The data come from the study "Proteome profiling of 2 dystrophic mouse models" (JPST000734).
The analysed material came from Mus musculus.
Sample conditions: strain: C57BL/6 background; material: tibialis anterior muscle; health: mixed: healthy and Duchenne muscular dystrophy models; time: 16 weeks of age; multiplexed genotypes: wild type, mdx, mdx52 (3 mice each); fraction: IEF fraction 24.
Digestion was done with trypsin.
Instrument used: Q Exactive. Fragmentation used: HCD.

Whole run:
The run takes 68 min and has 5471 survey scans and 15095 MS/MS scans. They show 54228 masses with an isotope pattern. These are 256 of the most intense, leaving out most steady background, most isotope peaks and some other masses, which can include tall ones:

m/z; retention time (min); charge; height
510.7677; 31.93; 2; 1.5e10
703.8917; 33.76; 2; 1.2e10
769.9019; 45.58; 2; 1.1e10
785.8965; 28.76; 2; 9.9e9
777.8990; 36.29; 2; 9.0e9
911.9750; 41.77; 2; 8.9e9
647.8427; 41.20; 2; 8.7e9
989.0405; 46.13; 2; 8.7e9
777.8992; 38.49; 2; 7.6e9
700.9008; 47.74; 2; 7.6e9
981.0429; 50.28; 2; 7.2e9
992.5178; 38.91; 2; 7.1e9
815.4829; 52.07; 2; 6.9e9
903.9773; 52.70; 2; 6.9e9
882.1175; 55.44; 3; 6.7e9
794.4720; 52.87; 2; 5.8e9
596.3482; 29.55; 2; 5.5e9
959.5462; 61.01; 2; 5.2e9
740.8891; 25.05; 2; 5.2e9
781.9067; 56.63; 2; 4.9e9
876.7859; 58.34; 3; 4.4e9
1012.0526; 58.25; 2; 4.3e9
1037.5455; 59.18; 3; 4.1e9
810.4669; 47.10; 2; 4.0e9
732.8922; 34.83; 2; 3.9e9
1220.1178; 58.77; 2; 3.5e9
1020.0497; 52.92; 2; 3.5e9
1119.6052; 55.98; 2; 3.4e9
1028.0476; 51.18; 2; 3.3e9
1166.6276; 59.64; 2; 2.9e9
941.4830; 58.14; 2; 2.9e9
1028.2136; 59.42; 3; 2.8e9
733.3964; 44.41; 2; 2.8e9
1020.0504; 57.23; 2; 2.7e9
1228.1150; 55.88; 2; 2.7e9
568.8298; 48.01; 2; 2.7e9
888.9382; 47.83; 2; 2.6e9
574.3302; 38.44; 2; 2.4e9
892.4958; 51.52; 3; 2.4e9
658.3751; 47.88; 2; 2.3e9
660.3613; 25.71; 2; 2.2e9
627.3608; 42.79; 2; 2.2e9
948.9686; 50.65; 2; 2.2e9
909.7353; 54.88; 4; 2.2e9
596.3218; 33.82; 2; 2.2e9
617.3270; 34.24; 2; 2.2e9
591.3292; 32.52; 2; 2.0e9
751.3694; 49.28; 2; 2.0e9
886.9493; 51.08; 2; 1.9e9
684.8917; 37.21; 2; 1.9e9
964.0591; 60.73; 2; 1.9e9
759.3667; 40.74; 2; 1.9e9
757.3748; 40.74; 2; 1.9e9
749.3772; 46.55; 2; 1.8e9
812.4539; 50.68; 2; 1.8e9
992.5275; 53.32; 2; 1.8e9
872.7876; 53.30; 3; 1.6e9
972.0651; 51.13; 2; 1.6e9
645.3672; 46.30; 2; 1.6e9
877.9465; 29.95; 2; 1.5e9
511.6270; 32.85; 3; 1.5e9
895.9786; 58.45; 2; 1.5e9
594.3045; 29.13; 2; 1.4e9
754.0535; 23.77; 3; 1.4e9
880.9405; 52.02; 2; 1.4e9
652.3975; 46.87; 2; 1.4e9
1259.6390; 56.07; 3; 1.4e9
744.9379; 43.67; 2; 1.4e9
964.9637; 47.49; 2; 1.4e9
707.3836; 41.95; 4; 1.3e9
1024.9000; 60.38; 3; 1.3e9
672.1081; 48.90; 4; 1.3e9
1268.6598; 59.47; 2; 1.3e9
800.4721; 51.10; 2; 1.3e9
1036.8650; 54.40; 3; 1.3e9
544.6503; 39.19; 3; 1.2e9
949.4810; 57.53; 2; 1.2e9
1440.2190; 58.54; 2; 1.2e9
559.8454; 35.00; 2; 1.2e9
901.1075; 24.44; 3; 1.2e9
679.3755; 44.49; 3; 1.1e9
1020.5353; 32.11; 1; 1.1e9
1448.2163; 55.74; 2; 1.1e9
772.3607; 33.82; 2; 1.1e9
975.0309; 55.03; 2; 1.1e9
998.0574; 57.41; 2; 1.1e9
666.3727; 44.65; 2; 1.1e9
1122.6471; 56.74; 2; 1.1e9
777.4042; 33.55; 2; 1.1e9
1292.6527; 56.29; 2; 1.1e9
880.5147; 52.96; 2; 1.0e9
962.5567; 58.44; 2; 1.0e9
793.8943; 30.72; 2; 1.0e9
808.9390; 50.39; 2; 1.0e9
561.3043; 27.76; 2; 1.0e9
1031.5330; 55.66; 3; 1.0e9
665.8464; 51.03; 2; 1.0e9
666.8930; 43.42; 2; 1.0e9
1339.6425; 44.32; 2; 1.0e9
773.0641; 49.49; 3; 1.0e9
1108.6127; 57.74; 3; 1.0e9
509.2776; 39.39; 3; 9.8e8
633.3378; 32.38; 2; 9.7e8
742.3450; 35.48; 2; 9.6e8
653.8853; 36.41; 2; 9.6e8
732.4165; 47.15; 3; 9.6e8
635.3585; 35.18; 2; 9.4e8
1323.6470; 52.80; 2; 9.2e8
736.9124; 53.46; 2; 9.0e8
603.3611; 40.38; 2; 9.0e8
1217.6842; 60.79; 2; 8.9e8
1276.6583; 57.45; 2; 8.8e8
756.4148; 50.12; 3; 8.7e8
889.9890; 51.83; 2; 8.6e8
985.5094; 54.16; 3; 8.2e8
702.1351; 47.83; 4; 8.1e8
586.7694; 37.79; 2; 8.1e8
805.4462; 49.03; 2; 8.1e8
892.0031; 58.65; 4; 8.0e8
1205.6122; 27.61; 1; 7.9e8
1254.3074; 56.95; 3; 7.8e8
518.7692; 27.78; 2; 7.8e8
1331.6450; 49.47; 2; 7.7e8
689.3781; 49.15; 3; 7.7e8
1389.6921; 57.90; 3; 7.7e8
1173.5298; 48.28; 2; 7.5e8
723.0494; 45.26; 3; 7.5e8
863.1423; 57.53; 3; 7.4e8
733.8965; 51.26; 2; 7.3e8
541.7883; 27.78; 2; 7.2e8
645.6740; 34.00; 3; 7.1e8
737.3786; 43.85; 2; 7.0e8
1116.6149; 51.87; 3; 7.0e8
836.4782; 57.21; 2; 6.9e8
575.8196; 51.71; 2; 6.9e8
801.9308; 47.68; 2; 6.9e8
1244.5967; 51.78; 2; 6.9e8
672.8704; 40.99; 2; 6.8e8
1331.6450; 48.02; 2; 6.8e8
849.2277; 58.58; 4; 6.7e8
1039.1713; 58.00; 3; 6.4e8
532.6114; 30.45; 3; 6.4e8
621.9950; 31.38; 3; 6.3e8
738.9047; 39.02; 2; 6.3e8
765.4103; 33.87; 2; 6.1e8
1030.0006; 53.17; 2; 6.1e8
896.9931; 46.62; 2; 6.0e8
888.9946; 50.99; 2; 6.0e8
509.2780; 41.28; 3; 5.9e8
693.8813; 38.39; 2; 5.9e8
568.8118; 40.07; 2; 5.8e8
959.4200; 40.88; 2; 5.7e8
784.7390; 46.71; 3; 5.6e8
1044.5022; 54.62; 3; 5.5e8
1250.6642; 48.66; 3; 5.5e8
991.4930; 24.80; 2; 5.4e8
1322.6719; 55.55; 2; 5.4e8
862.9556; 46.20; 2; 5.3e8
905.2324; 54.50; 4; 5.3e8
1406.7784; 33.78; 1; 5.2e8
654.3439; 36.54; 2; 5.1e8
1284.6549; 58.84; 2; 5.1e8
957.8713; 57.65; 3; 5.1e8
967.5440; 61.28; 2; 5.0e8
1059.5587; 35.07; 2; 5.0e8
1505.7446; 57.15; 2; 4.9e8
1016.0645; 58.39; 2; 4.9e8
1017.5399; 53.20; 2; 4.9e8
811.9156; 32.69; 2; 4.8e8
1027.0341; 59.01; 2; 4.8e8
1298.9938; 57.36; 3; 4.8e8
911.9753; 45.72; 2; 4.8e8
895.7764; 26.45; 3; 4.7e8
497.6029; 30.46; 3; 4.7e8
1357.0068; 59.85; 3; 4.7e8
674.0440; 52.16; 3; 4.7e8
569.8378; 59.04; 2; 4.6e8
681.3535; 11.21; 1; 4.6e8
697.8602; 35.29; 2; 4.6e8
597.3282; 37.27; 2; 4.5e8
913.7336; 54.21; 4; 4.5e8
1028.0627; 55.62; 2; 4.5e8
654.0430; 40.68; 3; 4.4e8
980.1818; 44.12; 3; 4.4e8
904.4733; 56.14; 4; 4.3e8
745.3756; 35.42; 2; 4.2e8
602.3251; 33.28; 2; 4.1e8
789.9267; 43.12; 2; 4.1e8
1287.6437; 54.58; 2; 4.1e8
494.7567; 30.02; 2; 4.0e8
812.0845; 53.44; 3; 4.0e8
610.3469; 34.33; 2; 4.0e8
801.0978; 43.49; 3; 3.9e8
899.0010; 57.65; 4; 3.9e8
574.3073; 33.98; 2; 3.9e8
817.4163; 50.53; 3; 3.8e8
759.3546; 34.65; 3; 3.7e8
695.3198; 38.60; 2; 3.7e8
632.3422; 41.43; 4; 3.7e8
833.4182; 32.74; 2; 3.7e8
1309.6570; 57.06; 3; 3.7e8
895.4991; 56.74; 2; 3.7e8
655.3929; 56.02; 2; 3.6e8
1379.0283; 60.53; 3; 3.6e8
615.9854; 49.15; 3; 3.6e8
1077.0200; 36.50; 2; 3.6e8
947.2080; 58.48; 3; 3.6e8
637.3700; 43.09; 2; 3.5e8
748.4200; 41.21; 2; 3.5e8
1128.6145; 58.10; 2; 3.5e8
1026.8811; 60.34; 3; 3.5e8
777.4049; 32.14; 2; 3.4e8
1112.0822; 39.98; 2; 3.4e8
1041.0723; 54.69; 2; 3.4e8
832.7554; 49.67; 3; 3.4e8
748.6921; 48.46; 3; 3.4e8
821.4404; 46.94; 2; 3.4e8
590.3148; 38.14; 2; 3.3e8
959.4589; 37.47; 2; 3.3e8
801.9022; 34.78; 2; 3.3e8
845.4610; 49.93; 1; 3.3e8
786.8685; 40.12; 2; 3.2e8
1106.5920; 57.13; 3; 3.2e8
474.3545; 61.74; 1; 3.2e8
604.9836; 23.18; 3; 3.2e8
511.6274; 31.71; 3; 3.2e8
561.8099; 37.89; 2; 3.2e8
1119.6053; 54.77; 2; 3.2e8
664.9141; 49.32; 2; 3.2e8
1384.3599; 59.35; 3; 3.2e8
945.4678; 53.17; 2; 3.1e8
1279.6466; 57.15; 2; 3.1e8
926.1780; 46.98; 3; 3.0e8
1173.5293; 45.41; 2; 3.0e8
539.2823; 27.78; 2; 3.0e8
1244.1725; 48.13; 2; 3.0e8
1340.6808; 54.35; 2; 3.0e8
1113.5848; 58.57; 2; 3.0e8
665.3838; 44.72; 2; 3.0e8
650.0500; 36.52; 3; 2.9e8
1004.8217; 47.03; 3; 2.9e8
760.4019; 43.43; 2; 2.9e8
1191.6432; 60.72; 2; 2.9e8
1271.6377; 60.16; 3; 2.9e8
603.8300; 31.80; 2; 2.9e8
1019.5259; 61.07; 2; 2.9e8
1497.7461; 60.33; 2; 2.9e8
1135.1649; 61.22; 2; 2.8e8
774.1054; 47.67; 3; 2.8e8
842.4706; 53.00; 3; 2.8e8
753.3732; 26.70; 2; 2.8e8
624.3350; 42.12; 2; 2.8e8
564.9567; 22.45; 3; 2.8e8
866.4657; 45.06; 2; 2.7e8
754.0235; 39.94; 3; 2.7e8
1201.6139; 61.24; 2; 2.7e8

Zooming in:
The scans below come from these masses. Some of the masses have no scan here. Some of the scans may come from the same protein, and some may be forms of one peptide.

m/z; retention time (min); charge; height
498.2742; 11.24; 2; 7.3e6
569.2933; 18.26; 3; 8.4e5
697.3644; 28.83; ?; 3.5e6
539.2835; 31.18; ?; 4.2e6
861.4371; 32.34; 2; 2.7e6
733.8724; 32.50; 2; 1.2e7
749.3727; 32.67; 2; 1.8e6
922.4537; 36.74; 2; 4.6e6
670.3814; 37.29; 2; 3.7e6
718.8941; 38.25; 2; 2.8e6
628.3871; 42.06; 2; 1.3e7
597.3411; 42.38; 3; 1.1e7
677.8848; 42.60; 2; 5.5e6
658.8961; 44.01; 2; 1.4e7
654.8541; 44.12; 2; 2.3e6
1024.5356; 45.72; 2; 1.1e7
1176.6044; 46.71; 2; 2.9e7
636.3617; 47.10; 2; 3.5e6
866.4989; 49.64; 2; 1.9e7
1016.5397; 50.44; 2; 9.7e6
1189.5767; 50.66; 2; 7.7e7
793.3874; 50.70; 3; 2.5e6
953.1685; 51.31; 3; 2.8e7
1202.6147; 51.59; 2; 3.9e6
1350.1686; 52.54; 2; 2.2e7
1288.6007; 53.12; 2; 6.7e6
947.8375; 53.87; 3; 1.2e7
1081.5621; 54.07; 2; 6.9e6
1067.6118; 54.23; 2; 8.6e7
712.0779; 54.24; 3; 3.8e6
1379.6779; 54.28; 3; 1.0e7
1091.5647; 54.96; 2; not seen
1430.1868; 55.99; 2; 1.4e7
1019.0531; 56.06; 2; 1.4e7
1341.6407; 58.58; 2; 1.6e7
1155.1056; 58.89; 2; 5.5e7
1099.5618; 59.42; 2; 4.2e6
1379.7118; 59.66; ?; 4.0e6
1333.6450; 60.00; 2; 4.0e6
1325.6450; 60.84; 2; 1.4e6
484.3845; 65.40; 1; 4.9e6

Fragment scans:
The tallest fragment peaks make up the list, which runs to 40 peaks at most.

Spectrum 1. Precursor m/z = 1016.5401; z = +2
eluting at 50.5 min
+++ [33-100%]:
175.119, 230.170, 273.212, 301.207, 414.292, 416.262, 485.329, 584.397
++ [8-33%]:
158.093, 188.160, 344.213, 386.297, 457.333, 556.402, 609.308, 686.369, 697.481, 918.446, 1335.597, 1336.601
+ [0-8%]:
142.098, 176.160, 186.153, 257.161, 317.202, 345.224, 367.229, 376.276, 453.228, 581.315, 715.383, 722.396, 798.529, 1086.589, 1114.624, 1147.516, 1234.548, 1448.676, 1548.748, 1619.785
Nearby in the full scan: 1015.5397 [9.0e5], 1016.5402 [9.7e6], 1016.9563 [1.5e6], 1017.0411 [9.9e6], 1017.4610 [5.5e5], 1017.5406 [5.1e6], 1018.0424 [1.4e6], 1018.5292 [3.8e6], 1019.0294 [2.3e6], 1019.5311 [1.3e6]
Hits: {"[+229.1629]-AIAVLTSGGDAQGMN[+0.9840]AAVR": 0.90, "[+229.1629]-AIAVLTSGGDAQ[+0.9840]GMNAAVR": 0.05}
Localization is not certain.
Assignments, taking the likeliest candidate: 175.119 y1, 345.224 y3, 416.262 y4, 918.446 y9, 1147.516 y12, 1234.548 y13, 1335.597 y14, 1448.676 y15, 301.207 b1, 414.292 b2, 485.329 b3, 584.397 b4, 697.481 b5, 798.529 b6, 1114.624 b10, 158.093 y1-NH3, 257.161 y2-NH3, 273.212 a1, 386.297 a2, 457.333 a3, 556.402 a4, 230.170 cleaved tag, 1336.601 y14 13C

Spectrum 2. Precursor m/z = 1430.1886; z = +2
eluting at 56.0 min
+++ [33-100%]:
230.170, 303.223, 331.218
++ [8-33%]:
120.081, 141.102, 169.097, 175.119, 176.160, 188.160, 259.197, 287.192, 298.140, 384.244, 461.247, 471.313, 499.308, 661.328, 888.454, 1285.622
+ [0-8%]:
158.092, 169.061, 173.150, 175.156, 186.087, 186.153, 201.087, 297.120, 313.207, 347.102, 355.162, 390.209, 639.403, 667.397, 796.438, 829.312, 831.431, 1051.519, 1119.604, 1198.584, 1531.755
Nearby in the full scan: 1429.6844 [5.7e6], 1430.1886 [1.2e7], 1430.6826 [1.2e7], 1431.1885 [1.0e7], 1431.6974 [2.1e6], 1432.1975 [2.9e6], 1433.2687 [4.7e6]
Hits: {"[+229.1629]-TPAPAEGQC[+57.0215]ADFVSFYGGLAEASQR as its M+1 isotope": 0.99}
Assignments: 175.119 y1, 390.209 y3, 461.247 y4, 661.328 y6, 831.431 y8, 888.454 y9, 1051.519 y10, 1198.584 y11, 1285.622 y12, 1531.755 y14, 331.218 b1, 499.308 b3, 667.397 b5, 796.438 b6, 158.092 y1-NH3, 303.223 a1, 471.313 a3, 639.403 a5, 141.102 internal PA-CO, 169.097 internal PA, 186.087 internal GQ, 201.087 internal AE, 298.140 internal PAE, 347.102 internal C[+57.0215]AD, 355.162 internal PAEG, 120.081 immonium F, 230.170 cleaved tag

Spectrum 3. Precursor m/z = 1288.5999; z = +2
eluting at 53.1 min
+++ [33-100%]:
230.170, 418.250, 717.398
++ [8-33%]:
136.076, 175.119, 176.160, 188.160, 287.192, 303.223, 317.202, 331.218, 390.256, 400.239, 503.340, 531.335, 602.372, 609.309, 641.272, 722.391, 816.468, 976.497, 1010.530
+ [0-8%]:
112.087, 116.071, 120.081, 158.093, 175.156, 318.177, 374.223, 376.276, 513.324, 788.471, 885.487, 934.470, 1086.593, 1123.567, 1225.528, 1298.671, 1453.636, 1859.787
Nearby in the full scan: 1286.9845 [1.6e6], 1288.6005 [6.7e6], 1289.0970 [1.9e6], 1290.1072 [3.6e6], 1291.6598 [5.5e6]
Hits: {"[+229.1629]-TSLADVC[+57.0215]FVEEQNNVYC[+57.0215]E[+14.0157]R": 0.90}
Assignments: 175.119 y1, 318.177 y2, 641.272 y4, 1225.528 y9, 1453.636 y11, 331.218 b1, 418.250 b2, 531.335 b3, 602.372 b4, 717.398 b5, 816.468 b6, 976.497 b7, 1123.567 b8, 158.093 y1-NH3, 400.239 b2-H2O, 513.324 b3-H2O, 303.223 a1, 390.256 a2, 503.340 a3, 788.471 a6, 112.087 immonium R-NH3, 120.081 immonium F, 136.076 immonium Y, 230.170 cleaved tag

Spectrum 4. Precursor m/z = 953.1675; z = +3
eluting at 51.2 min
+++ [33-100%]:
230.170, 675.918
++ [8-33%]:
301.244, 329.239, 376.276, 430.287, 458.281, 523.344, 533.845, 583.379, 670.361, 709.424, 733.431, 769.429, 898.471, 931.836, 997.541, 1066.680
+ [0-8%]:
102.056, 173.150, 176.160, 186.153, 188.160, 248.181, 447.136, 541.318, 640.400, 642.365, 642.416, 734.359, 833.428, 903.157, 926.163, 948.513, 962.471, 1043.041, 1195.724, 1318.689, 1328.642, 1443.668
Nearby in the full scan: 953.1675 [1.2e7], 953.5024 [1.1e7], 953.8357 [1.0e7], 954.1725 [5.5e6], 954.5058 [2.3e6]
Hits: {"[+229.1629]-VEM[+15.9949]EVEVSEDDANVK[+229.1629]WFK[+229.1629]": 0.99}
Assignments: 376.276 y1, 523.344 y2, 709.424 y3, 1066.680 y4, 533.845 y4++, 583.379 y5++, 640.400 y6++, 675.918 y7++, 733.431 y8++, 948.513 y12++, 329.239 b1, 458.281 b2, 734.359 b4, 833.428 b5, 962.471 b6, 541.318 b3-CH4SO, 670.361 b4-CH4SO, 769.429 b5-CH4SO, 898.471 b6-CH4SO, 997.541 b7-CH4SO, 1328.642 b10-CH4SO, 1443.668 b11-CH4SO, 301.244 a1, 430.287 a2, 931.836 prec-CH4SO+++, 447.136 internal SEDD, 642.416 internal ANVK[+229.1629], 102.056 immonium E, 230.170 cleaved tag

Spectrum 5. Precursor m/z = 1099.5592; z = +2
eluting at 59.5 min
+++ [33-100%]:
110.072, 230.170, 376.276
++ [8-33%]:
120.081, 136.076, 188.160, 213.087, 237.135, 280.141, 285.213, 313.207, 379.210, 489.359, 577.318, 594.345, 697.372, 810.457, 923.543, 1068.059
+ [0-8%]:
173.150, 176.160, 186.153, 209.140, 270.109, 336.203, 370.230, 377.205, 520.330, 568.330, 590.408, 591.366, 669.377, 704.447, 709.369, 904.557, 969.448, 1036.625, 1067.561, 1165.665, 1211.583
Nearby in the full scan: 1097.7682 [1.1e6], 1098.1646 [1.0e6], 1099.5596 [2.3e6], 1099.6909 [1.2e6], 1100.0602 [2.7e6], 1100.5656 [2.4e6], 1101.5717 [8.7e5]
Hits: {"[+229.1629]-M[+15.9949]GPTELLIEMEDW[+31.9898]K[+229.1629]": 0.40, "something unlisted": 0.60}
Assignments: 376.276 y1, 594.345 y2, 709.369 y3, 969.448 y5, 1211.583 y7, 377.205 b1, 577.318 y2-NH3, 370.230 b2-CH4SO, 568.330 b4-CH4SO, 697.372 b5-CH4SO, 810.457 b6-CH4SO, 923.543 b7-CH4SO, 1036.625 b8-CH4SO, 1165.665 b9-CH4SO, 1067.561 prec-CH4SO++, 230.170 cleaved tag, 1068.059 prec-CH4SO++ 13C

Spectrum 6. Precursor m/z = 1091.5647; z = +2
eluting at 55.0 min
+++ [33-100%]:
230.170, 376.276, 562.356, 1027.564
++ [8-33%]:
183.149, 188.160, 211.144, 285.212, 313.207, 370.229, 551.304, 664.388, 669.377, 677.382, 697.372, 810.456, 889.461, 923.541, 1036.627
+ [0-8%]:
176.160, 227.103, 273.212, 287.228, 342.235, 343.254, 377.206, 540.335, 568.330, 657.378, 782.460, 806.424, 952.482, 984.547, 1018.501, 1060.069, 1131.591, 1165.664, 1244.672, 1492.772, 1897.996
Hits: {"[+229.1629]-M[+15.9949]GPTELLIEM[+15.9949]EDWK[+229.1629]": 0.90}
Assignments: 376.276 y1, 562.356 y2, 677.382 y3, 806.424 y4, 377.206 b1, 889.461 y5-CH4SO, 1018.501 y6-CH4SO, 1131.591 y7-CH4SO, 1244.672 y8-CH4SO, 370.229 b2-CH4SO, 568.330 b4-CH4SO, 697.372 b5-CH4SO, 810.456 b6-CH4SO, 923.541 b7-CH4SO, 1036.627 b8-CH4SO, 1165.664 b9-CH4SO, 230.170 cleaved tag

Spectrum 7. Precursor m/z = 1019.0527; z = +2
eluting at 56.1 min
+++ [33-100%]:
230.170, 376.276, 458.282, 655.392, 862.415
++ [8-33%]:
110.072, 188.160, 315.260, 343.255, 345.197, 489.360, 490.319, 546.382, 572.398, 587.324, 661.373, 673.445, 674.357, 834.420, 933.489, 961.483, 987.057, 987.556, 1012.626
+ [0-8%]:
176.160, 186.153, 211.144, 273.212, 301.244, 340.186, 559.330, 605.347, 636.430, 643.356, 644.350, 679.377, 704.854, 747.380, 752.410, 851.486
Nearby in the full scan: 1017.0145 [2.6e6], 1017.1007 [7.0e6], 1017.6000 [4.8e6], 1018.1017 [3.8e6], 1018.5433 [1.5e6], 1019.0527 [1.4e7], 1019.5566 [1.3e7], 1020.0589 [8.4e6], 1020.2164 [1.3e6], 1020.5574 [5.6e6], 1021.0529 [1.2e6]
Hits: {"[+229.1629]-LDEGW[+31.9898]VPLETM[+15.9949]IK[+229.1629]": 0.75, "[+229.1629]-LDEGW[+31.9898]VP[+15.9949]LETMIK[+229.1629]": 0.10}
Localization is not certain.
Assignments, taking the likeliest candidate: 376.276 y1, 489.360 y2, 343.255 b1, 458.282 b2, 587.324 b3, 644.350 b4, 862.415 b5, 961.483 b6, 572.398 y3-CH4SO, 673.445 y4-CH4SO, 1012.626 y7-CH4SO, 315.260 a1, 559.330 a3, 834.420 a5, 933.489 a6, 987.057 prec-CH4SO++, 340.186 internal PLE, 230.170 cleaved tag, 987.556 prec-CH4SO++ 13C

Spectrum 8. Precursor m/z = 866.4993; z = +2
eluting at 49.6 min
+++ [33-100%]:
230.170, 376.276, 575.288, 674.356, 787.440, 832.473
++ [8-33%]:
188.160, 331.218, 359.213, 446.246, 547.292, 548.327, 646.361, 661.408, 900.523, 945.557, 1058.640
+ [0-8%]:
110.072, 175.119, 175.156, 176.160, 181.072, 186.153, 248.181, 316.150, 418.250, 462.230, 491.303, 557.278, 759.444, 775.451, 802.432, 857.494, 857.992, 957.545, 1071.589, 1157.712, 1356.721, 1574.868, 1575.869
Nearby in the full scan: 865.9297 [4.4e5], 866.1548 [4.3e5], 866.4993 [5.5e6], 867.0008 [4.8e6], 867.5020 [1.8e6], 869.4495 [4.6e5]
Hits: {"[+229.1629]-ESEVLIGNLGDK[+229.1629]": 0.99}
Assignments: 376.276 y1, 491.303 y2, 548.327 y3, 661.408 y4, 775.451 y5, 832.473 y6, 945.557 y7, 1058.640 y8, 1157.712 y9, 359.213 b1, 446.246 b2, 575.288 b3, 674.356 b4, 787.440 b5, 900.523 b6, 957.545 b7, 1071.589 b8, 1356.721 b11, 557.278 b3-H2O, 331.218 a1, 418.250 a2, 547.292 a3, 646.361 a4, 759.444 a5, 857.494 prec-H2O++, 857.992 prec-NH3++, 316.150 internal SEV, 230.170 cleaved tag

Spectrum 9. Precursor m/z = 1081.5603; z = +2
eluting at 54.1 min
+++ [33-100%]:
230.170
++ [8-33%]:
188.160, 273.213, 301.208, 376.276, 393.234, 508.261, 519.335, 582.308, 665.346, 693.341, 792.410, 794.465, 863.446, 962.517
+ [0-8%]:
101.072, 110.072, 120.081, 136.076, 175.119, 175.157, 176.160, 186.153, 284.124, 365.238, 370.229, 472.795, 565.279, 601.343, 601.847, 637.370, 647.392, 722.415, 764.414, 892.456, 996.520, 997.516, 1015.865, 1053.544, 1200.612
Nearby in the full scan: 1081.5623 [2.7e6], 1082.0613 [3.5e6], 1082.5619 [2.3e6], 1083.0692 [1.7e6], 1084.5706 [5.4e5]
Hits: {"[+229.1629]-YDGQVAVFGSDFQE[+14.0157]K[+229.1629]": 0.90}
Assignments: 376.276 y1, 519.335 y2, 647.392 y3, 794.465 y4, 996.520 y6, 1053.544 y7, 1200.612 y8, 393.234 b1, 508.261 b2, 565.279 b3, 693.341 b4, 792.410 b5, 863.446 b6, 962.517 b7, 892.456 y5-NH3, 365.238 a1, 665.346 a4, 764.414 a5, 101.072 immonium Q, 120.081 immonium F, 136.076 immonium Y, 230.170 cleaved tag

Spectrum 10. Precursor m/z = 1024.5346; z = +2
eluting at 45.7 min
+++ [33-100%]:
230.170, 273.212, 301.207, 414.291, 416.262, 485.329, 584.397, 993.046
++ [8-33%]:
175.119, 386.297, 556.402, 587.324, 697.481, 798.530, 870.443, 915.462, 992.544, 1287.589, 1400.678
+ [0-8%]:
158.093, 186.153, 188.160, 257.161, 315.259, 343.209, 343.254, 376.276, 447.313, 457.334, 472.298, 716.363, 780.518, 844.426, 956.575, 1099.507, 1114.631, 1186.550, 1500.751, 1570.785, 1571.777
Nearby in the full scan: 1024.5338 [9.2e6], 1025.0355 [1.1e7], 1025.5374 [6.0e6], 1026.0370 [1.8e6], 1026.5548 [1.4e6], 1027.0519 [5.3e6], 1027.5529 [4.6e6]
Compared with scan 1, this peptide measures about 15.99 Da heavier. Recurring here: scan 1's b2, b3, b4, b5, b6, b10, y1 and y4.
Hits: {"[+229.1629]-AIAVLTSGGDAQGM[+15.9949]N[+0.9840]AAVR": 0.95}
Assignments: 175.119 y1, 416.262 y4, 301.207 b1, 414.291 b2, 485.329 b3, 584.397 b4, 697.481 b5, 798.530 b6, 1114.631 b10, 158.093 y1-NH3, 257.161 y2-NH3, 870.443 y9-CH4SO, 1099.507 y12-CH4SO, 1186.550 y13-CH4SO, 1287.589 y14-CH4SO, 1400.678 y15-CH4SO, 1570.785 y17-CH4SO, 780.518 b6-H2O, 1500.751 b14-NH3, 273.212 a1, 386.297 a2, 457.334 a3, 556.402 a4, 992.544 prec-CH4SO++, 230.170 cleaved tag, 993.046 prec-CH4SO++ 13C, 1571.777 y17-CH4SO 13C

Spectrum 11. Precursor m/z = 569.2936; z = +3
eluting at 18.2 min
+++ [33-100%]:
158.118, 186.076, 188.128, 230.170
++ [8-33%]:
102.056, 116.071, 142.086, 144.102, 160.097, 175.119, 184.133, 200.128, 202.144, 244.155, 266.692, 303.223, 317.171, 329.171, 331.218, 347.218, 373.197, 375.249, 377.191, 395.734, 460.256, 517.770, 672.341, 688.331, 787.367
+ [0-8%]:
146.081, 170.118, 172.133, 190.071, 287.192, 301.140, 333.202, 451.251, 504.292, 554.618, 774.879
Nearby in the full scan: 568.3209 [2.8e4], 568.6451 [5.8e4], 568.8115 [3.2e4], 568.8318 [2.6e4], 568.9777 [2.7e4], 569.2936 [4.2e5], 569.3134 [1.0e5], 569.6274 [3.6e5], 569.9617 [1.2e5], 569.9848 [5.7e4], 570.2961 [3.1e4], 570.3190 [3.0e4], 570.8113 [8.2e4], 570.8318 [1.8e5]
Hits: {"[+229.1629]-TPEDDEEEK[+229.1629]R": 0.99}
Assignments: 175.119 y1, 266.692 y2++, 395.734 y4++, 460.256 y5++, 517.770 y6++, 688.331 y9++, 331.218 b1, 672.341 b4, 787.367 b5, 451.251 y5-H2O++, 303.223 a1, 102.056 immonium E, 230.170 cleaved tag

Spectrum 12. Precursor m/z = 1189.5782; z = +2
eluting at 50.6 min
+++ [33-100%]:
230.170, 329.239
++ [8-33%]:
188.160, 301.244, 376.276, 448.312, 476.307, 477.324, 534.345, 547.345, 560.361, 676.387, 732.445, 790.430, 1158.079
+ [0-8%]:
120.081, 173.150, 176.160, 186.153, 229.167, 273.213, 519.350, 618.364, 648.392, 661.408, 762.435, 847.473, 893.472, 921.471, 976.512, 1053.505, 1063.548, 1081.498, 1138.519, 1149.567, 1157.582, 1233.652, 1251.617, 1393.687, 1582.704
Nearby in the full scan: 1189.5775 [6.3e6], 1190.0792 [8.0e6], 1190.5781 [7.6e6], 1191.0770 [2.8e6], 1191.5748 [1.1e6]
Hits: {"[+229.1629]-VFAENMC[+57.0215]GLSEDATM[+15.9949]TK[+229.1629]": 0.99}
Assignments: 376.276 y1, 477.324 y2, 329.239 b1, 476.307 b2, 547.345 b3, 676.387 b4, 790.430 b5, 921.471 b6, 1081.498 b7, 1138.519 b8, 1251.617 b9, 1582.704 b12, 560.361 y3-CH4SO, 661.408 y4-CH4SO, 732.445 y5-CH4SO, 847.473 y6-CH4SO, 976.512 y7-CH4SO, 1063.548 y8-CH4SO, 1233.652 y10-CH4SO, 1393.687 y11-CH4SO, 301.244 a1, 448.312 a2, 519.350 a3, 648.392 a4, 762.435 a5, 893.472 a6, 1053.505 a7, 1157.582 prec-CH4SO++, 120.081 immonium F, 230.170 cleaved tag

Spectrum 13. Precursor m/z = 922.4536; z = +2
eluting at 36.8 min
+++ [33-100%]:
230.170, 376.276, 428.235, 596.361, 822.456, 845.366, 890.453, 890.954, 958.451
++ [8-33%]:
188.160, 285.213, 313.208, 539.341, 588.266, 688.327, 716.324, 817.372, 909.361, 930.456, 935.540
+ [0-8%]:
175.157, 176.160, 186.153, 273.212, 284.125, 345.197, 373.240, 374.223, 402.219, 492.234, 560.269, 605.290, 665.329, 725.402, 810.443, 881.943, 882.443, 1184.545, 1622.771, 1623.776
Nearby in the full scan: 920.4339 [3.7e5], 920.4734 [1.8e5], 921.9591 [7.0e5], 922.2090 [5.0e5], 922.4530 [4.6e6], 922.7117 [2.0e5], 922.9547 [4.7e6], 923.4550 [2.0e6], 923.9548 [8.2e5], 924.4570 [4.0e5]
Hits: {"[+229.1629]-M[+15.9949]DC[+57.0215]QEIPEGYK[+229.1629]": 0.99}
Assignments: 376.276 y1, 539.341 y2, 596.361 y3, 725.402 y4, 822.456 y5, 935.540 y6, 492.234 b2, 909.361 b5, 428.235 b2-CH4SO, 588.266 b3-CH4SO, 716.324 b4-CH4SO, 845.366 b5-CH4SO, 958.451 b6-CH4SO, 1184.545 b8-CH4SO, 890.453 prec-CH4SO++, 284.125 internal PEG, 230.170 cleaved tag, 890.954 prec-CH4SO++ 13C

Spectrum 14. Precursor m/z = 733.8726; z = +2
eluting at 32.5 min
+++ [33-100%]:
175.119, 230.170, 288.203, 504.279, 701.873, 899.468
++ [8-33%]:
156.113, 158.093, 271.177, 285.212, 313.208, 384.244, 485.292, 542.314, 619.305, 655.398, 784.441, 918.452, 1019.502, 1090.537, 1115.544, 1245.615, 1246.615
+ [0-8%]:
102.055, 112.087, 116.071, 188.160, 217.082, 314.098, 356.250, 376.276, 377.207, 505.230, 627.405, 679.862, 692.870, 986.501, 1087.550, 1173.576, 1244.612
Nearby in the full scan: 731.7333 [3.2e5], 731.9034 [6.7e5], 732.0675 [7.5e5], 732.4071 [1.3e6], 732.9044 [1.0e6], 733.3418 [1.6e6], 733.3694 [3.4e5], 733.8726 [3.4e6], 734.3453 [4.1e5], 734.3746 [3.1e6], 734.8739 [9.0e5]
Hits: {"[+229.1629]-M[+15.9949]ATGIEDSELR": 0.99}
Assignments: 175.119 y1, 288.203 y2, 504.279 y4, 619.305 y5, 918.452 y8, 1019.502 y9, 1090.537 y10, 377.207 b1, 158.093 y1-NH3, 271.177 y2-NH3, 384.244 b2-CH4SO, 485.292 b3-CH4SO, 542.314 b4-CH4SO, 655.398 b5-CH4SO, 784.441 b6-CH4SO, 899.468 b7-CH4SO, 986.501 b8-CH4SO, 1115.544 b9-CH4SO, 701.873 prec-CH4SO++, 102.055 immonium E, 112.087 immonium R-NH3, 230.170 cleaved tag

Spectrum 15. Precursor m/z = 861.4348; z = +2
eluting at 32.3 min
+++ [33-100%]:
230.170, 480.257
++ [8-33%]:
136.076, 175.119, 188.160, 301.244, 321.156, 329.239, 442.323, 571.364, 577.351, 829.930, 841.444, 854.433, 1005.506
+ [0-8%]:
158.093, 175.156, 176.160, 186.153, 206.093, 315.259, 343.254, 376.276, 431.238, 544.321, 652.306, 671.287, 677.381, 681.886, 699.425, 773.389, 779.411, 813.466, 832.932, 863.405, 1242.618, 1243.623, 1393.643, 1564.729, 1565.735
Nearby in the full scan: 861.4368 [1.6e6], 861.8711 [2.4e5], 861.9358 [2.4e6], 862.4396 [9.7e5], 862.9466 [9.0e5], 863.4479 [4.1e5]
Hits: {"[+229.1629]-VLEQNQEGDAAYR": 0.99}
Assignments: 175.119 y1, 480.257 y4, 652.306 y6, 1393.643 y12, 329.239 b1, 442.323 b2, 571.364 b3, 699.425 b4, 813.466 b5, 1242.618 b9, 158.093 y1-NH3, 321.156 y2-NH3, 301.244 a1, 136.076 immonium Y, 230.170 cleaved tag, 1243.623 b9 13C

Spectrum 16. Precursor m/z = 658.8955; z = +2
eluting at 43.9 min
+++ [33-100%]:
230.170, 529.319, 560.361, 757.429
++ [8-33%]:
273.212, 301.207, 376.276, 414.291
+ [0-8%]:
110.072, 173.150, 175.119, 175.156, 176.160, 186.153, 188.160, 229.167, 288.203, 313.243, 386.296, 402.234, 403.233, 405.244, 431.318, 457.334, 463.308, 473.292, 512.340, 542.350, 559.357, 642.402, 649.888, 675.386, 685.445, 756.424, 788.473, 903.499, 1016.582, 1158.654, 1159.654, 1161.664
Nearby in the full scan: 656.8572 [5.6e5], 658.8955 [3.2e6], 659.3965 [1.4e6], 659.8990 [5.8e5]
Hits: {"[+229.1629]-ALDLDPSK[+229.1629]": 0.99}
Assignments: 376.276 y1, 463.308 y2, 560.361 y3, 675.386 y4, 788.473 y5, 903.499 y6, 1016.582 y7, 301.207 b1, 414.291 b2, 529.319 b3, 642.402 b4, 757.429 b5, 542.350 y3-H2O, 273.212 a1, 386.296 a2, 649.888 prec-H2O++, 230.170 cleaved tag

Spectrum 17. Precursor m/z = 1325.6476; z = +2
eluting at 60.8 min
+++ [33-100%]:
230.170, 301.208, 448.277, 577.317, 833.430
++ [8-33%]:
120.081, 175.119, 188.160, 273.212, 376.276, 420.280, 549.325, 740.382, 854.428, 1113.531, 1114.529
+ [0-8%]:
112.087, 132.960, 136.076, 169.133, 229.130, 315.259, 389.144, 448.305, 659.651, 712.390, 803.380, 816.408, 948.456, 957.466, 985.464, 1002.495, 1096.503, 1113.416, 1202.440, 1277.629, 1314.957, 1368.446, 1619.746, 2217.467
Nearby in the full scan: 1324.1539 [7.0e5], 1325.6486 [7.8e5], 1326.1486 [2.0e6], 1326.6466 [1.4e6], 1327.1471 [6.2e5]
Hits: {"[+229.1629]-AFEYNMQIFSELDQAGSMLAR": 0.90, "[+229.1629]-AFEYNMQIFSELDQASGMLAR": 0.10}
These differ by one swap of neighbours.
Assignments, taking the likeliest candidate: 175.119 y1, 833.430 y8, 948.456 y9, 301.208 b1, 448.277 b2, 577.317 b3, 740.382 b4, 854.428 b5, 985.464 b6, 1113.531 b7, 229.130 y2-NH3, 816.408 y8-NH3, 1096.503 b7-NH3, 273.212 a1, 420.280 a2, 549.325 a3, 712.390 a4, 957.466 a6, 112.087 immonium R-NH3, 120.081 immonium F, 136.076 immonium Y, 230.170 cleaved tag, 1114.529 b7 13C

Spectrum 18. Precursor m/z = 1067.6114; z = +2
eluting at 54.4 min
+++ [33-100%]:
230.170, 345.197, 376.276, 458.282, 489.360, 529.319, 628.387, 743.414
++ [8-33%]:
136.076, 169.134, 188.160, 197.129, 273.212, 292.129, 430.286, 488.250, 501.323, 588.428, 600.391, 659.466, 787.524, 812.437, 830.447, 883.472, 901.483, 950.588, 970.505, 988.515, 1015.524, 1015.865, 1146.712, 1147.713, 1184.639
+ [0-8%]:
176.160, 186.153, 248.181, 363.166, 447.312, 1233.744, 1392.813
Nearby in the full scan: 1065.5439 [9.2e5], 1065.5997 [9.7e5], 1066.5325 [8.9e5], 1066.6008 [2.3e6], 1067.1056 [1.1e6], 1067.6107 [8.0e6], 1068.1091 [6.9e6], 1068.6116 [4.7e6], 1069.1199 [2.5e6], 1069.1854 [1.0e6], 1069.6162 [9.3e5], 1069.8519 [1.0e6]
Hits: {"[+229.1629]-DLAVDSASPVYQAVIK[+229.1629]": 0.99}
Assignments: 376.276 y1, 489.360 y2, 588.428 y3, 659.466 y4, 787.524 y5, 950.588 y6, 1146.712 y8, 1233.744 y9, 345.197 b1, 458.282 b2, 529.319 b3, 628.387 b4, 743.414 b5, 830.447 b6, 901.483 b7, 988.515 b8, 1184.639 b10, 812.437 b6-H2O, 883.472 b7-H2O, 970.505 b8-H2O, 430.286 a2, 501.323 a3, 600.391 a4, 169.134 internal PV-CO, 197.129 internal PV, 292.129 internal YQ, 363.166 internal YQA, 488.250 internal PVYQ, 136.076 immonium Y, 230.170 cleaved tag, 1147.713 y8 13C

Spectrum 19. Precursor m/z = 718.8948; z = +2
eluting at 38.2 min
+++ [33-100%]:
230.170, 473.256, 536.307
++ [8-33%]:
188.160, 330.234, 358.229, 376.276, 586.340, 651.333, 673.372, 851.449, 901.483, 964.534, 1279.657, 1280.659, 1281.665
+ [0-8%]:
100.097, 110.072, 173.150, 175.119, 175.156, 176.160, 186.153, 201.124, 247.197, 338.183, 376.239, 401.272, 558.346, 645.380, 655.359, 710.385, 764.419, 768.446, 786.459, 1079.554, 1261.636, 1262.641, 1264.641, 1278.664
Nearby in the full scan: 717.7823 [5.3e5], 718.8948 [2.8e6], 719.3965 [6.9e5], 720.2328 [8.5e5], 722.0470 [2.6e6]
Hits: {"[+229.1629]-QDISLDC[+57.0215]K[+229.1629]": 0.99}
Assignments: 376.276 y1, 536.307 y2, 651.333 y3, 764.419 y4, 851.449 y5, 964.534 y6, 1079.554 y7, 358.229 b1, 473.256 b2, 586.340 b3, 673.372 b4, 786.459 b5, 901.483 b6, 655.359 b4-H2O, 768.446 b5-H2O, 330.234 a1, 558.346 a3, 645.380 a4, 710.385 prec-NH3++, 201.124 internal IS, 230.170 cleaved tag

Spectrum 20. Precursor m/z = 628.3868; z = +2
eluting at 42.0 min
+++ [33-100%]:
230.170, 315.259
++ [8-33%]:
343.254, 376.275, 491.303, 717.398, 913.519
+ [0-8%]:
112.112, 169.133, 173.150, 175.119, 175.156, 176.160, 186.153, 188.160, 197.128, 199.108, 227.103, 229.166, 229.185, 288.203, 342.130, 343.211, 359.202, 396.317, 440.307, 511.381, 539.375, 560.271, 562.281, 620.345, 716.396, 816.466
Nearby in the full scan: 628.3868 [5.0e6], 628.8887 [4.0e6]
Hits: {"[+229.1629]-IPVPEDK[+229.1629]": 0.99}
Assignments: 376.275 y1, 491.303 y2, 620.345 y3, 717.398 y4, 359.202 y4++, 816.466 y5, 913.519 y6, 343.254 b1, 440.307 b2, 539.375 b3, 315.259 a1, 511.381 a3, 169.133 internal PV-CO, 197.128 internal PV, 199.108 internal PE-CO, 227.103 internal PE, 342.130 internal PED, 230.170 cleaved tag

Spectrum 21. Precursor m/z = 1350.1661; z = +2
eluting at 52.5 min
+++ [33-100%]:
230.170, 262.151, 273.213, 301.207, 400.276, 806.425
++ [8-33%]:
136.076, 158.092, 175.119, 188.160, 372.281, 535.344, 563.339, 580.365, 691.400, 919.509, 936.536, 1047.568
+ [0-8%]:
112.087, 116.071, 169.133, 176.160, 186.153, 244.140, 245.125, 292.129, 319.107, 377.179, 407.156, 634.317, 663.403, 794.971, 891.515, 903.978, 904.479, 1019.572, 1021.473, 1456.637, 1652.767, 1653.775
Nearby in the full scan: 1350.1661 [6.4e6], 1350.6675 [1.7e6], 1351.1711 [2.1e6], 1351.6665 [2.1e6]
Hits: {"[+229.1629]-AVYQDLQPVGSGAYGAVC[+57.0215]SAVDSR": 0.99}
Assignments: 175.119 y1, 262.151 y2, 377.179 y3, 634.317 y6, 1021.473 y10, 1456.637 y15, 1652.767 y17, 301.207 b1, 400.276 b2, 563.339 b3, 691.400 b4, 806.425 b5, 919.509 b6, 1047.568 b7, 158.092 y1-NH3, 244.140 y2-H2O, 245.125 y2-NH3, 273.213 a1, 372.281 a2, 535.344 a3, 663.403 a4, 891.515 a6, 1019.572 a7, 292.129 internal YQ, 319.107 internal C[+57.0215]SA, 407.156 internal YQD, 112.087 immonium R-NH3, 136.076 immonium Y, 230.170 cleaved tag, 1653.775 y17 13C

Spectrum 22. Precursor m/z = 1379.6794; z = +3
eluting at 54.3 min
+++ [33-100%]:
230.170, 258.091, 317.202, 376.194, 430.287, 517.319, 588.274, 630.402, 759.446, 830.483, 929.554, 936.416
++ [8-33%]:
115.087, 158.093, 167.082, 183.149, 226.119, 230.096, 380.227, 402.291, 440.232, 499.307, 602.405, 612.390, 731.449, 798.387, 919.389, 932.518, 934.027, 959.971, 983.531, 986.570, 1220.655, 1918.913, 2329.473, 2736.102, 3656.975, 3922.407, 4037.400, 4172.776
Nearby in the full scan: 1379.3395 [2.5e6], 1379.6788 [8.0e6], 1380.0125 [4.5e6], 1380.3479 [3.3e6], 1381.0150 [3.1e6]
Hits: {"[+229.1629]-SISLEAVGSAGC[+57.0215]EM[+15.9949]LPC[+57.0215]PIPQVGK[+229.1629]EDNSFPDNSR as its M+1 isotope": 0.70, "[+229.1629]-SISLEAVGSAGC[+57.0215]EMLP[+15.9949]C[+57.0215]PIPQVGK[+229.1629]EDNSFPDNSR as its M+1 isotope": 0.10, "[+229.1629]-SISLEAVGSAGC[+57.0215]EMLPC[+57.0215]P[+15.9949]IPQVGK[+229.1629]EDNSFPDNSR as its M+1 isotope": 0.10}
Localization is not certain.
Assignments, taking the likeliest candidate: 376.194 y3, 588.274 y5, 936.416 y8, 959.971 y15++, 317.202 b1, 430.287 b2, 517.319 b3, 630.402 b4, 759.446 b5, 830.483 b6, 929.554 b7, 986.570 b8, 158.093 y1-NH3, 919.389 y8-NH3, 499.307 b3-H2O, 612.390 b4-H2O, 402.291 a2, 602.405 a4, 731.449 a5, 226.119 internal PQ, 230.096 internal PC[+57.0215]-CO, 258.091 internal PC[+57.0215], 230.170 cleaved tag

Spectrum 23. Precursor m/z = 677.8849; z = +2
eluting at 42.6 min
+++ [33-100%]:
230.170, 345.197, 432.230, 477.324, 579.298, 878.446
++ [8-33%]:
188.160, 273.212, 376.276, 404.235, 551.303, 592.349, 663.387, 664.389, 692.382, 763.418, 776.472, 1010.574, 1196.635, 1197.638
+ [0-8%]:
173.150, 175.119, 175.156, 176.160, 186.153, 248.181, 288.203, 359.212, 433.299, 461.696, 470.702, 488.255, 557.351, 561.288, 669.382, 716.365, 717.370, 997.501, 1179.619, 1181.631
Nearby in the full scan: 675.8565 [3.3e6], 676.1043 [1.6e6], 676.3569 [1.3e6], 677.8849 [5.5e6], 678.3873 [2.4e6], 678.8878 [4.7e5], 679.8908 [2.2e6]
Hits: {"[+229.1629]-DSFLADTK[+229.1629]": 0.99}
Assignments: 376.276 y1, 477.324 y2, 592.349 y3, 663.387 y4, 776.472 y5, 1010.574 y7, 345.197 b1, 432.230 b2, 579.298 b3, 692.382 b4, 763.418 b5, 878.446 b6, 561.288 b3-H2O, 404.235 a2, 551.303 a3, 664.389 a4, 230.170 cleaved tag

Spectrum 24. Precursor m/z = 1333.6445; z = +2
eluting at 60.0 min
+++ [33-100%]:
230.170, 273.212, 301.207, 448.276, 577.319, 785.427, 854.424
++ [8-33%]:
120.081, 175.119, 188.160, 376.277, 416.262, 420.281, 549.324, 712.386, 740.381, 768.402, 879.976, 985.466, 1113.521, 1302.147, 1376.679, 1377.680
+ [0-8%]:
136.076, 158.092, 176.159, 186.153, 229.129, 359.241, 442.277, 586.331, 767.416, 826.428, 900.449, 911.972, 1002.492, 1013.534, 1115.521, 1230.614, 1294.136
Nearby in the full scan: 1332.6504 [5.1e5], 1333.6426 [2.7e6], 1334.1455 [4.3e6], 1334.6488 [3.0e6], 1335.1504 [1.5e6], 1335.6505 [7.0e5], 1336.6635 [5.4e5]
Compared with scan 17, this peptide measures about 15.99 Da heavier. Recurring here: scan 17's b1, b2, b3, b4, b5, b6, b7 and y1.
Hits: {"[+229.1629]-AFEYNMQIFSELDQAGSM[+15.9949]LAR": 0.90}
Assignments: 175.119 y1, 359.241 y3, 301.207 b1, 448.276 b2, 577.319 b3, 740.381 b4, 854.424 b5, 985.466 b6, 1113.521 b7, 158.092 y1-NH3, 229.129 y2-NH3, 442.277 y4-CH4SO, 586.331 y6-CH4SO, 785.427 y8-CH4SO, 900.449 y9-CH4SO, 1013.534 y10-CH4SO, 1376.679 y13-CH4SO, 273.212 a1, 420.281 a2, 549.324 a3, 712.386 a4, 826.428 a5, 120.081 immonium F, 136.076 immonium Y, 230.170 cleaved tag, 1377.680 y13-CH4SO 13C

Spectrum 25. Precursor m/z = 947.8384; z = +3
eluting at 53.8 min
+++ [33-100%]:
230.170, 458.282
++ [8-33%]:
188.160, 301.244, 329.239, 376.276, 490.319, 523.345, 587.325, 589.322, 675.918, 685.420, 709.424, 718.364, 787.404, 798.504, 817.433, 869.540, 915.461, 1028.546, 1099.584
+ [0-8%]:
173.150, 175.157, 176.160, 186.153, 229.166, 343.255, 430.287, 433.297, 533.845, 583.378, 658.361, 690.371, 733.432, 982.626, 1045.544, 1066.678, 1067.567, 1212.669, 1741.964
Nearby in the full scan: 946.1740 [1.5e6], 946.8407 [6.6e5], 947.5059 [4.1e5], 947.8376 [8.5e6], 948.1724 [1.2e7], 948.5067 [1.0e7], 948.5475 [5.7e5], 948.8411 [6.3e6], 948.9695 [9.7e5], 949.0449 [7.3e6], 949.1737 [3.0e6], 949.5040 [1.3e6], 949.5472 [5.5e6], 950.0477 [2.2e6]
Compared with scan 4, the neutral mass is about 15.99 Da lighter. Recurring here: scan 4's y1, y2, y3, y4, y4++, y5++, y7++ and y8++. Moved by the same mass: scan 4's b4 to 718.364, b5 to 817.433.
Hits: {"[+229.1629]-VEMEVEVSEDDANVK[+229.1629]WFK[+229.1629]": 0.99}
Assignments: 376.276 y1, 523.345 y2, 709.424 y3, 1066.678 y4, 533.845 y4++, 583.378 y5++, 675.918 y7++, 733.432 y8++, 329.239 b1, 458.282 b2, 589.322 b3, 718.364 b4, 817.433 b5, 1045.544 b7, 301.244 a1, 430.287 a2, 690.371 a4, 230.170 cleaved tag

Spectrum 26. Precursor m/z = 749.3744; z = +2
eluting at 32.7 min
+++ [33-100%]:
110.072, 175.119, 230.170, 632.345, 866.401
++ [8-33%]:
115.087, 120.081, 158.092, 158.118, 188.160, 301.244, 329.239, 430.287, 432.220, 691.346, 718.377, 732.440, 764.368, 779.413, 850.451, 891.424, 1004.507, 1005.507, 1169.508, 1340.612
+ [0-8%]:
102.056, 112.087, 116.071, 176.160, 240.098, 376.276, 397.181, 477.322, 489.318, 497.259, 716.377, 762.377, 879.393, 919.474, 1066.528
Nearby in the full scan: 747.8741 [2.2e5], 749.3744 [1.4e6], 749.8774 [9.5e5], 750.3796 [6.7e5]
Hits: {"[+229.1629]-VTSDFASEQER": 0.99}
Assignments: 175.119 y1, 432.220 y3, 866.401 y7, 1169.508 y10, 329.239 b1, 430.287 b2, 632.345 b4, 779.413 b5, 850.451 b6, 1066.528 b8, 158.092 y1-NH3, 919.474 b7-H2O, 301.244 a1, 102.056 immonium E, 112.087 immonium R-NH3, 120.081 immonium F, 230.170 cleaved tag

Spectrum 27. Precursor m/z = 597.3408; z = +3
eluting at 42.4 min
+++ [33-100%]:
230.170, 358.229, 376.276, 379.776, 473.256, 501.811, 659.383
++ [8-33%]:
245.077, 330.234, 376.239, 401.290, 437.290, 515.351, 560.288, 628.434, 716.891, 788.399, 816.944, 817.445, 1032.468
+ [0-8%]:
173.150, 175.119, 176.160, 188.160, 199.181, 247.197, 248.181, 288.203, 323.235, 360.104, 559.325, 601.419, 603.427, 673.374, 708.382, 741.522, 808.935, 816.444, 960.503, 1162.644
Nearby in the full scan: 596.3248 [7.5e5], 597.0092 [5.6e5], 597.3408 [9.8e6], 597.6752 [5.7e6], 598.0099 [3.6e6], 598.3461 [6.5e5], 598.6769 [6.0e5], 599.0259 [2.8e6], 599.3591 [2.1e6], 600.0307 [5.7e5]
Hits: {"[+229.1629]-QN[+0.9840]SLDEDLIRK[+229.1629]": 0.99}
Assignments: 376.276 y1, 323.235 y3++, 379.776 y4++, 437.290 y5++, 501.811 y6++, 559.325 y7++, 659.383 y9++, 716.891 y10++, 358.229 b1, 473.256 b2, 560.288 b3, 673.374 b4, 788.399 b5, 1032.468 b7, 515.351 y2-NH3, 628.434 y3-NH3, 741.522 y4-NH3, 708.382 y10-NH3++, 330.234 a1, 245.077 internal DE, 360.104 internal DED, 230.170 cleaved tag

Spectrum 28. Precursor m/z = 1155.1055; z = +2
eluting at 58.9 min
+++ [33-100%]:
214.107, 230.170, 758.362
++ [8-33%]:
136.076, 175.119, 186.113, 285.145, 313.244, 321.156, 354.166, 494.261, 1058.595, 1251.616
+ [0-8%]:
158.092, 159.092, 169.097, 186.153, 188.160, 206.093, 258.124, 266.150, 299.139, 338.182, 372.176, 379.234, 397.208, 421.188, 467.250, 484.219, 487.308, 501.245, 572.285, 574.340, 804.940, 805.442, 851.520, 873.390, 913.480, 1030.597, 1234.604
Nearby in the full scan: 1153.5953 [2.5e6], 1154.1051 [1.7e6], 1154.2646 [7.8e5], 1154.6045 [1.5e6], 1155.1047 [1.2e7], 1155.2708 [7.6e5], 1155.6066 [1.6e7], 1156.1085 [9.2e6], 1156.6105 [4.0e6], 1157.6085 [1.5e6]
Hits: {"[+229.1629]-LASLSEK[+100.0160]PPAIDWAYYR": 0.35, "something unlisted": 0.65}
Assignments: 175.119 y1, 338.182 y2, 501.245 y3, 572.285 y4, 758.362 y5, 873.390 y6, 1251.616 y10, 1058.595 b7, 158.092 y1-NH3, 321.156 y2-NH3, 484.219 y3-NH3, 1030.597 a7, 266.150 internal PPA, 379.234 internal PPAI, 397.208 internal PAID, 421.188 internal WAY, 494.261 internal K[+100.0160]PPA, 136.076 immonium Y, 159.092 immonium W, 230.170 cleaved tag

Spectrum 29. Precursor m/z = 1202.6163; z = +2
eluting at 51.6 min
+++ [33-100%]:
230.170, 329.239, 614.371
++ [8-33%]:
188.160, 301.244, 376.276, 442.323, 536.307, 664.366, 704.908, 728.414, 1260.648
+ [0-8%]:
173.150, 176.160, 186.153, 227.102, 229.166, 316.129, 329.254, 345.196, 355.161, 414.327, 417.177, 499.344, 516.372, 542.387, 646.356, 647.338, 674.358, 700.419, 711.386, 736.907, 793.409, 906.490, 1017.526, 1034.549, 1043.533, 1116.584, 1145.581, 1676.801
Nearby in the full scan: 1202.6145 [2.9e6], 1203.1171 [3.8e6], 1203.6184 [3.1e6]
Hits: {"[+229.1629]-VIGDNPW[+31.9898]TPEQLEQC[+57.0215]K[+229.1629]": 0.90}
Assignments: 376.276 y1, 536.307 y2, 664.366 y3, 793.409 y4, 906.490 y5, 1034.549 y6, 1260.648 y8, 1676.801 y11, 329.239 b1, 442.323 b2, 499.344 b3, 614.371 b4, 728.414 b5, 1043.533 b7, 646.356 y3-H2O, 647.338 y3-NH3, 1017.526 y6-NH3, 1145.581 y7-H2O, 711.386 b5-NH3, 301.244 a1, 414.327 a2, 700.419 a5, 227.102 internal PE, 316.129 internal PW[+31.9898], 355.161 internal PEQ, 417.177 internal PW[+31.9898]T, 230.170 cleaved tag

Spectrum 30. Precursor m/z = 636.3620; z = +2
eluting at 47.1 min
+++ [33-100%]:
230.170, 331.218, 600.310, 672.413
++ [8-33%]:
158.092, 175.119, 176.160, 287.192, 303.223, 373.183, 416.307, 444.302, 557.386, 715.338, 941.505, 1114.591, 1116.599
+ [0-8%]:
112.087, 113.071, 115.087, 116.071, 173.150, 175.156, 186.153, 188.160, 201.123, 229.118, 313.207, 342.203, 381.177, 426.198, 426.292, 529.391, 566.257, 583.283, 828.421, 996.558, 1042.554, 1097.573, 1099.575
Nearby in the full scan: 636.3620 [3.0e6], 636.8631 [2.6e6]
Hits: {"[+229.1629]-TLLDID[-18.0106]NTR": 0.90}
Assignments: 175.119 y1, 600.310 y5, 715.338 y6, 828.421 y7, 941.505 y8, 331.218 b1, 444.302 b2, 557.386 b3, 672.413 b4, 996.558 b7, 158.092 y1-NH3, 373.183 y3-NH3, 583.283 y5-NH3, 426.292 b2-H2O, 303.223 a1, 416.307 a2, 529.391 a3, 201.123 internal LD-CO, 229.118 internal LD, 342.203 internal LLD, 426.198 internal ID[-18.0106]NT, 112.087 immonium R-NH3, 230.170 cleaved tag

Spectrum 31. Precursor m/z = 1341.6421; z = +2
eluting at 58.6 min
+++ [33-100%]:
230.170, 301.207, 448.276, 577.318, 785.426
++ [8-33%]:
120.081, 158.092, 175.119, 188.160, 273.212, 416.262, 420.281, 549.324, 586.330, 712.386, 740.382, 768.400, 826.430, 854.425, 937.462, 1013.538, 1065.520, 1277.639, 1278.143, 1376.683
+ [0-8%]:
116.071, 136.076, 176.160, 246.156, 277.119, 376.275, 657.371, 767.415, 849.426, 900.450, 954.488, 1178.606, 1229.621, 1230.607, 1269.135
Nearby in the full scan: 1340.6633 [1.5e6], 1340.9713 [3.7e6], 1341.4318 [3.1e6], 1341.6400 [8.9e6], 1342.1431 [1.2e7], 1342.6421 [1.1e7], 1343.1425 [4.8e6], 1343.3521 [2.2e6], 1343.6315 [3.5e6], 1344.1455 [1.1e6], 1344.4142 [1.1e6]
Against scan 24, the neutral mass is about 16.00 Da heavier. Recurring here: that scan's b1, b2, b3, b4, b5 and y1.
Hits: {"[+229.1629]-AFEYNM[+15.9949]QIFSELDQAGSM[+15.9949]LAR": 0.90}
Assignments: 175.119 y1, 246.156 y2, 849.426 y8, 301.207 b1, 448.276 b2, 577.318 b3, 740.382 b4, 854.425 b5, 158.092 y1-NH3, 586.330 y6-CH4SO, 657.371 y7-CH4SO, 785.426 y8-CH4SO, 900.450 y9-CH4SO, 1013.538 y10-CH4SO, 1229.621 y12-CH4SO, 1376.683 y13-CH4SO, 937.462 b6-CH4SO, 1065.520 b7-CH4SO, 1178.606 b8-CH4SO, 273.212 a1, 420.281 a2, 549.324 a3, 712.386 a4, 826.430 a5, 277.119 internal FE, 120.081 immonium F, 136.076 immonium Y, 230.170 cleaved tag

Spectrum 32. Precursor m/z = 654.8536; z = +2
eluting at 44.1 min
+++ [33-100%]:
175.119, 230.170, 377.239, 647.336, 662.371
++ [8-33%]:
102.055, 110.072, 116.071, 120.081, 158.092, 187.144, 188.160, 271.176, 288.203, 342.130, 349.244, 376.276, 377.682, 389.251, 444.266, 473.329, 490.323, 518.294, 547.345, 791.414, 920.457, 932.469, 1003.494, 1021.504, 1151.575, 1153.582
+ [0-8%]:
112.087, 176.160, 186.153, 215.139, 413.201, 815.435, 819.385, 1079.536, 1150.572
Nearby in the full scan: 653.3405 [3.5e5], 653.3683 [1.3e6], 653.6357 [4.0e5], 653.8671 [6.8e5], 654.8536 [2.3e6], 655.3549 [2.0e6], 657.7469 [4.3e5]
Hits: unidentified

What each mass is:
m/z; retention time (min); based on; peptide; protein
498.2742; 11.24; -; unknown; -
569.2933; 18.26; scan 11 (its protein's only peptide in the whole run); [+229.1629]-TPEDDEEEK[+229.1629]R; Spg7 (rests on one peptide)
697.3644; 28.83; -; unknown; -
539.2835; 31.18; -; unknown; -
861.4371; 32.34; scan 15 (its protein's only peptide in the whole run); [+229.1629]-VLEQNQEGDAAYR; Auh (rests on one peptide)
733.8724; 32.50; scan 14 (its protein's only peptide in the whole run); [+229.1629]-M[+15.9949]ATGIEDSELR; Cul4a (rests on one peptide)
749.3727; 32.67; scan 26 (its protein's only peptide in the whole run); [+229.1629]-VTSDFASEQER; Syne2 (rests on one peptide)
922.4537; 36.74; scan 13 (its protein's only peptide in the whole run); [+229.1629]-M[+15.9949]DC[+57.0215]QEIPEGYK[+229.1629]; Flnb (rests on one peptide)
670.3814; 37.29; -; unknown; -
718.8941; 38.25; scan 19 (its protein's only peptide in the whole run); [+229.1629]-QDISLDC[+57.0215]K[+229.1629]; Carns1 (rests on one peptide)
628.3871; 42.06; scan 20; [+229.1629]-IPVPEDK[+229.1629]; Atp5pd
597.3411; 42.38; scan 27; [+229.1629]-QN[+0.9840]SLDEDLIRK[+229.1629]; Uba1
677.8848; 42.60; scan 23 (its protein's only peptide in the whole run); [+229.1629]-DSFLADTK[+229.1629]; Serpina6 (rests on one peptide)
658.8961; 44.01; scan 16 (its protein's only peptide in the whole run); [+229.1629]-ALDLDPSK[+229.1629]; Acaa2 (rests on one peptide)
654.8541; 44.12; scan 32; unknown; -
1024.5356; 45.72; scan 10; [+229.1629]-AIAVLTSGGDAQGM[+15.9949]N[+0.9840]AAVR; Pfkm
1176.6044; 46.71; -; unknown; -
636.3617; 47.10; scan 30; [+229.1629]-TLLDID[-18.0106]NTR; KRT9 of Homo sapiens (or a close relative), a contaminant
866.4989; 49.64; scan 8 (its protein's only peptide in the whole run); [+229.1629]-ESEVLIGNLGDK[+229.1629]; Exoc4 (rests on one peptide)
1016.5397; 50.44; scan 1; [+229.1629]-AIAVLTSGGDAQGMN[+0.9840]AAVR (site uncertain); Pfkm
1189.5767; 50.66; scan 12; [+229.1629]-VFAENMC[+57.0215]GLSEDATM[+15.9949]TK[+229.1629]; Mybpc1
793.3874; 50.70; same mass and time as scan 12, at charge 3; [+229.1629]-VFAENMC[+57.0215]GLSEDATM[+15.9949]TK[+229.1629]; Mybpc1
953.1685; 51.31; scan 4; [+229.1629]-VEM[+15.9949]EVEVSEDDANVK[+229.1629]WFK[+229.1629]; Mybpc1
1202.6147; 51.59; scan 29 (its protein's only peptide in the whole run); [+229.1629]-VIGDNPW[+31.9898]TPEQLEQC[+57.0215]K[+229.1629]; Ecpas (rests on one peptide)
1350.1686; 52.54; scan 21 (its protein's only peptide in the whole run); [+229.1629]-AVYQDLQPVGSGAYGAVC[+57.0215]SAVDSR; Mapk12 (rests on one peptide)
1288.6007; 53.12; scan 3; [+229.1629]-TSLADVC[+57.0215]FVEEQNNVYC[+57.0215]E[+14.0157]R; Ldb3
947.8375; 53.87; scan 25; [+229.1629]-VEMEVEVSEDDANVK[+229.1629]WFK[+229.1629]; Mybpc1
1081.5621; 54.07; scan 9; [+229.1629]-YDGQVAVFGSDFQE[+14.0157]K[+229.1629]; Uba1
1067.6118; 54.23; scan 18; [+229.1629]-DLAVDSASPVYQAVIK[+229.1629]; Ldb3
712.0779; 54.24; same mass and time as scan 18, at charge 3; [+229.1629]-DLAVDSASPVYQAVIK[+229.1629]; Ldb3
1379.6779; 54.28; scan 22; [+229.1629]-SISLEAVGSAGC[+57.0215]EM[+15.9949]LPC[+57.0215]PIPQVGK[+229.1629]EDNSFPDNSR as its M+1 isotope (site uncertain); Map4
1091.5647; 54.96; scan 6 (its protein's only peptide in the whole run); [+229.1629]-M[+15.9949]GPTELLIEM[+15.9949]EDWK[+229.1629]; Fgb (rests on one peptide)
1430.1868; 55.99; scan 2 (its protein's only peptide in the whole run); [+229.1629]-TPAPAEGQC[+57.0215]ADFVSFYGGLAEASQR as its M+1 isotope; Mlycd (rests on one peptide)
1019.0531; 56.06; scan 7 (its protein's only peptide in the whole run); [+229.1629]-LDEGW[+31.9898]VPLETM[+15.9949]IK[+229.1629] (site uncertain); Ssb (rests on one peptide)
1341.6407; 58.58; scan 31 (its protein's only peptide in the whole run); [+229.1629]-AFEYNM[+15.9949]QIFSELDQAGSM[+15.9949]LAR; Hmox2 (rests on one peptide)
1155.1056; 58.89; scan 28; [+229.1629]-LASLSEK[+100.0160]PPAIDWAYYR (only a guess); Atp5pd, if the peptide is right
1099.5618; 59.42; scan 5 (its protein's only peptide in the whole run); [+229.1629]-M[+15.9949]GPTELLIEMEDW[+31.9898]K[+229.1629] (only a guess); Fgb, if the peptide is right (rests on one peptide)
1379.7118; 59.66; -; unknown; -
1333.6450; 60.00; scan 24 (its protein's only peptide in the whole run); [+229.1629]-AFEYNMQIFSELDQAGSM[+15.9949]LAR; Hmox2 (rests on one peptide)
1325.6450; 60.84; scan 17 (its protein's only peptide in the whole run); [+229.1629]-AFEYNMQIFSELDQAGSMLAR; Hmox2 (rests on one peptide)
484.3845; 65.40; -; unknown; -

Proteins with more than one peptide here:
- Scans 3 and 18: 2 peptides of LIM domain-binding protein 3 (Ldb3, Q9JKS4). These scans cover residues 233-248 and 578-596 of its 723 residues.
- Scans 4, 12 and 25: 2 peptides of Myosin-binding protein C, slow-type (Mybpc1, A0A571BEN1). These scans cover residues 346-363 and 974-990 of its 1139 residues.
- Scans 9 and 27: 2 peptides of Ubiquitin-like modifier-activating enzyme 1 (Uba1, Q02053). These scans cover residues 375-385 and 451-465 of its 1058 residues.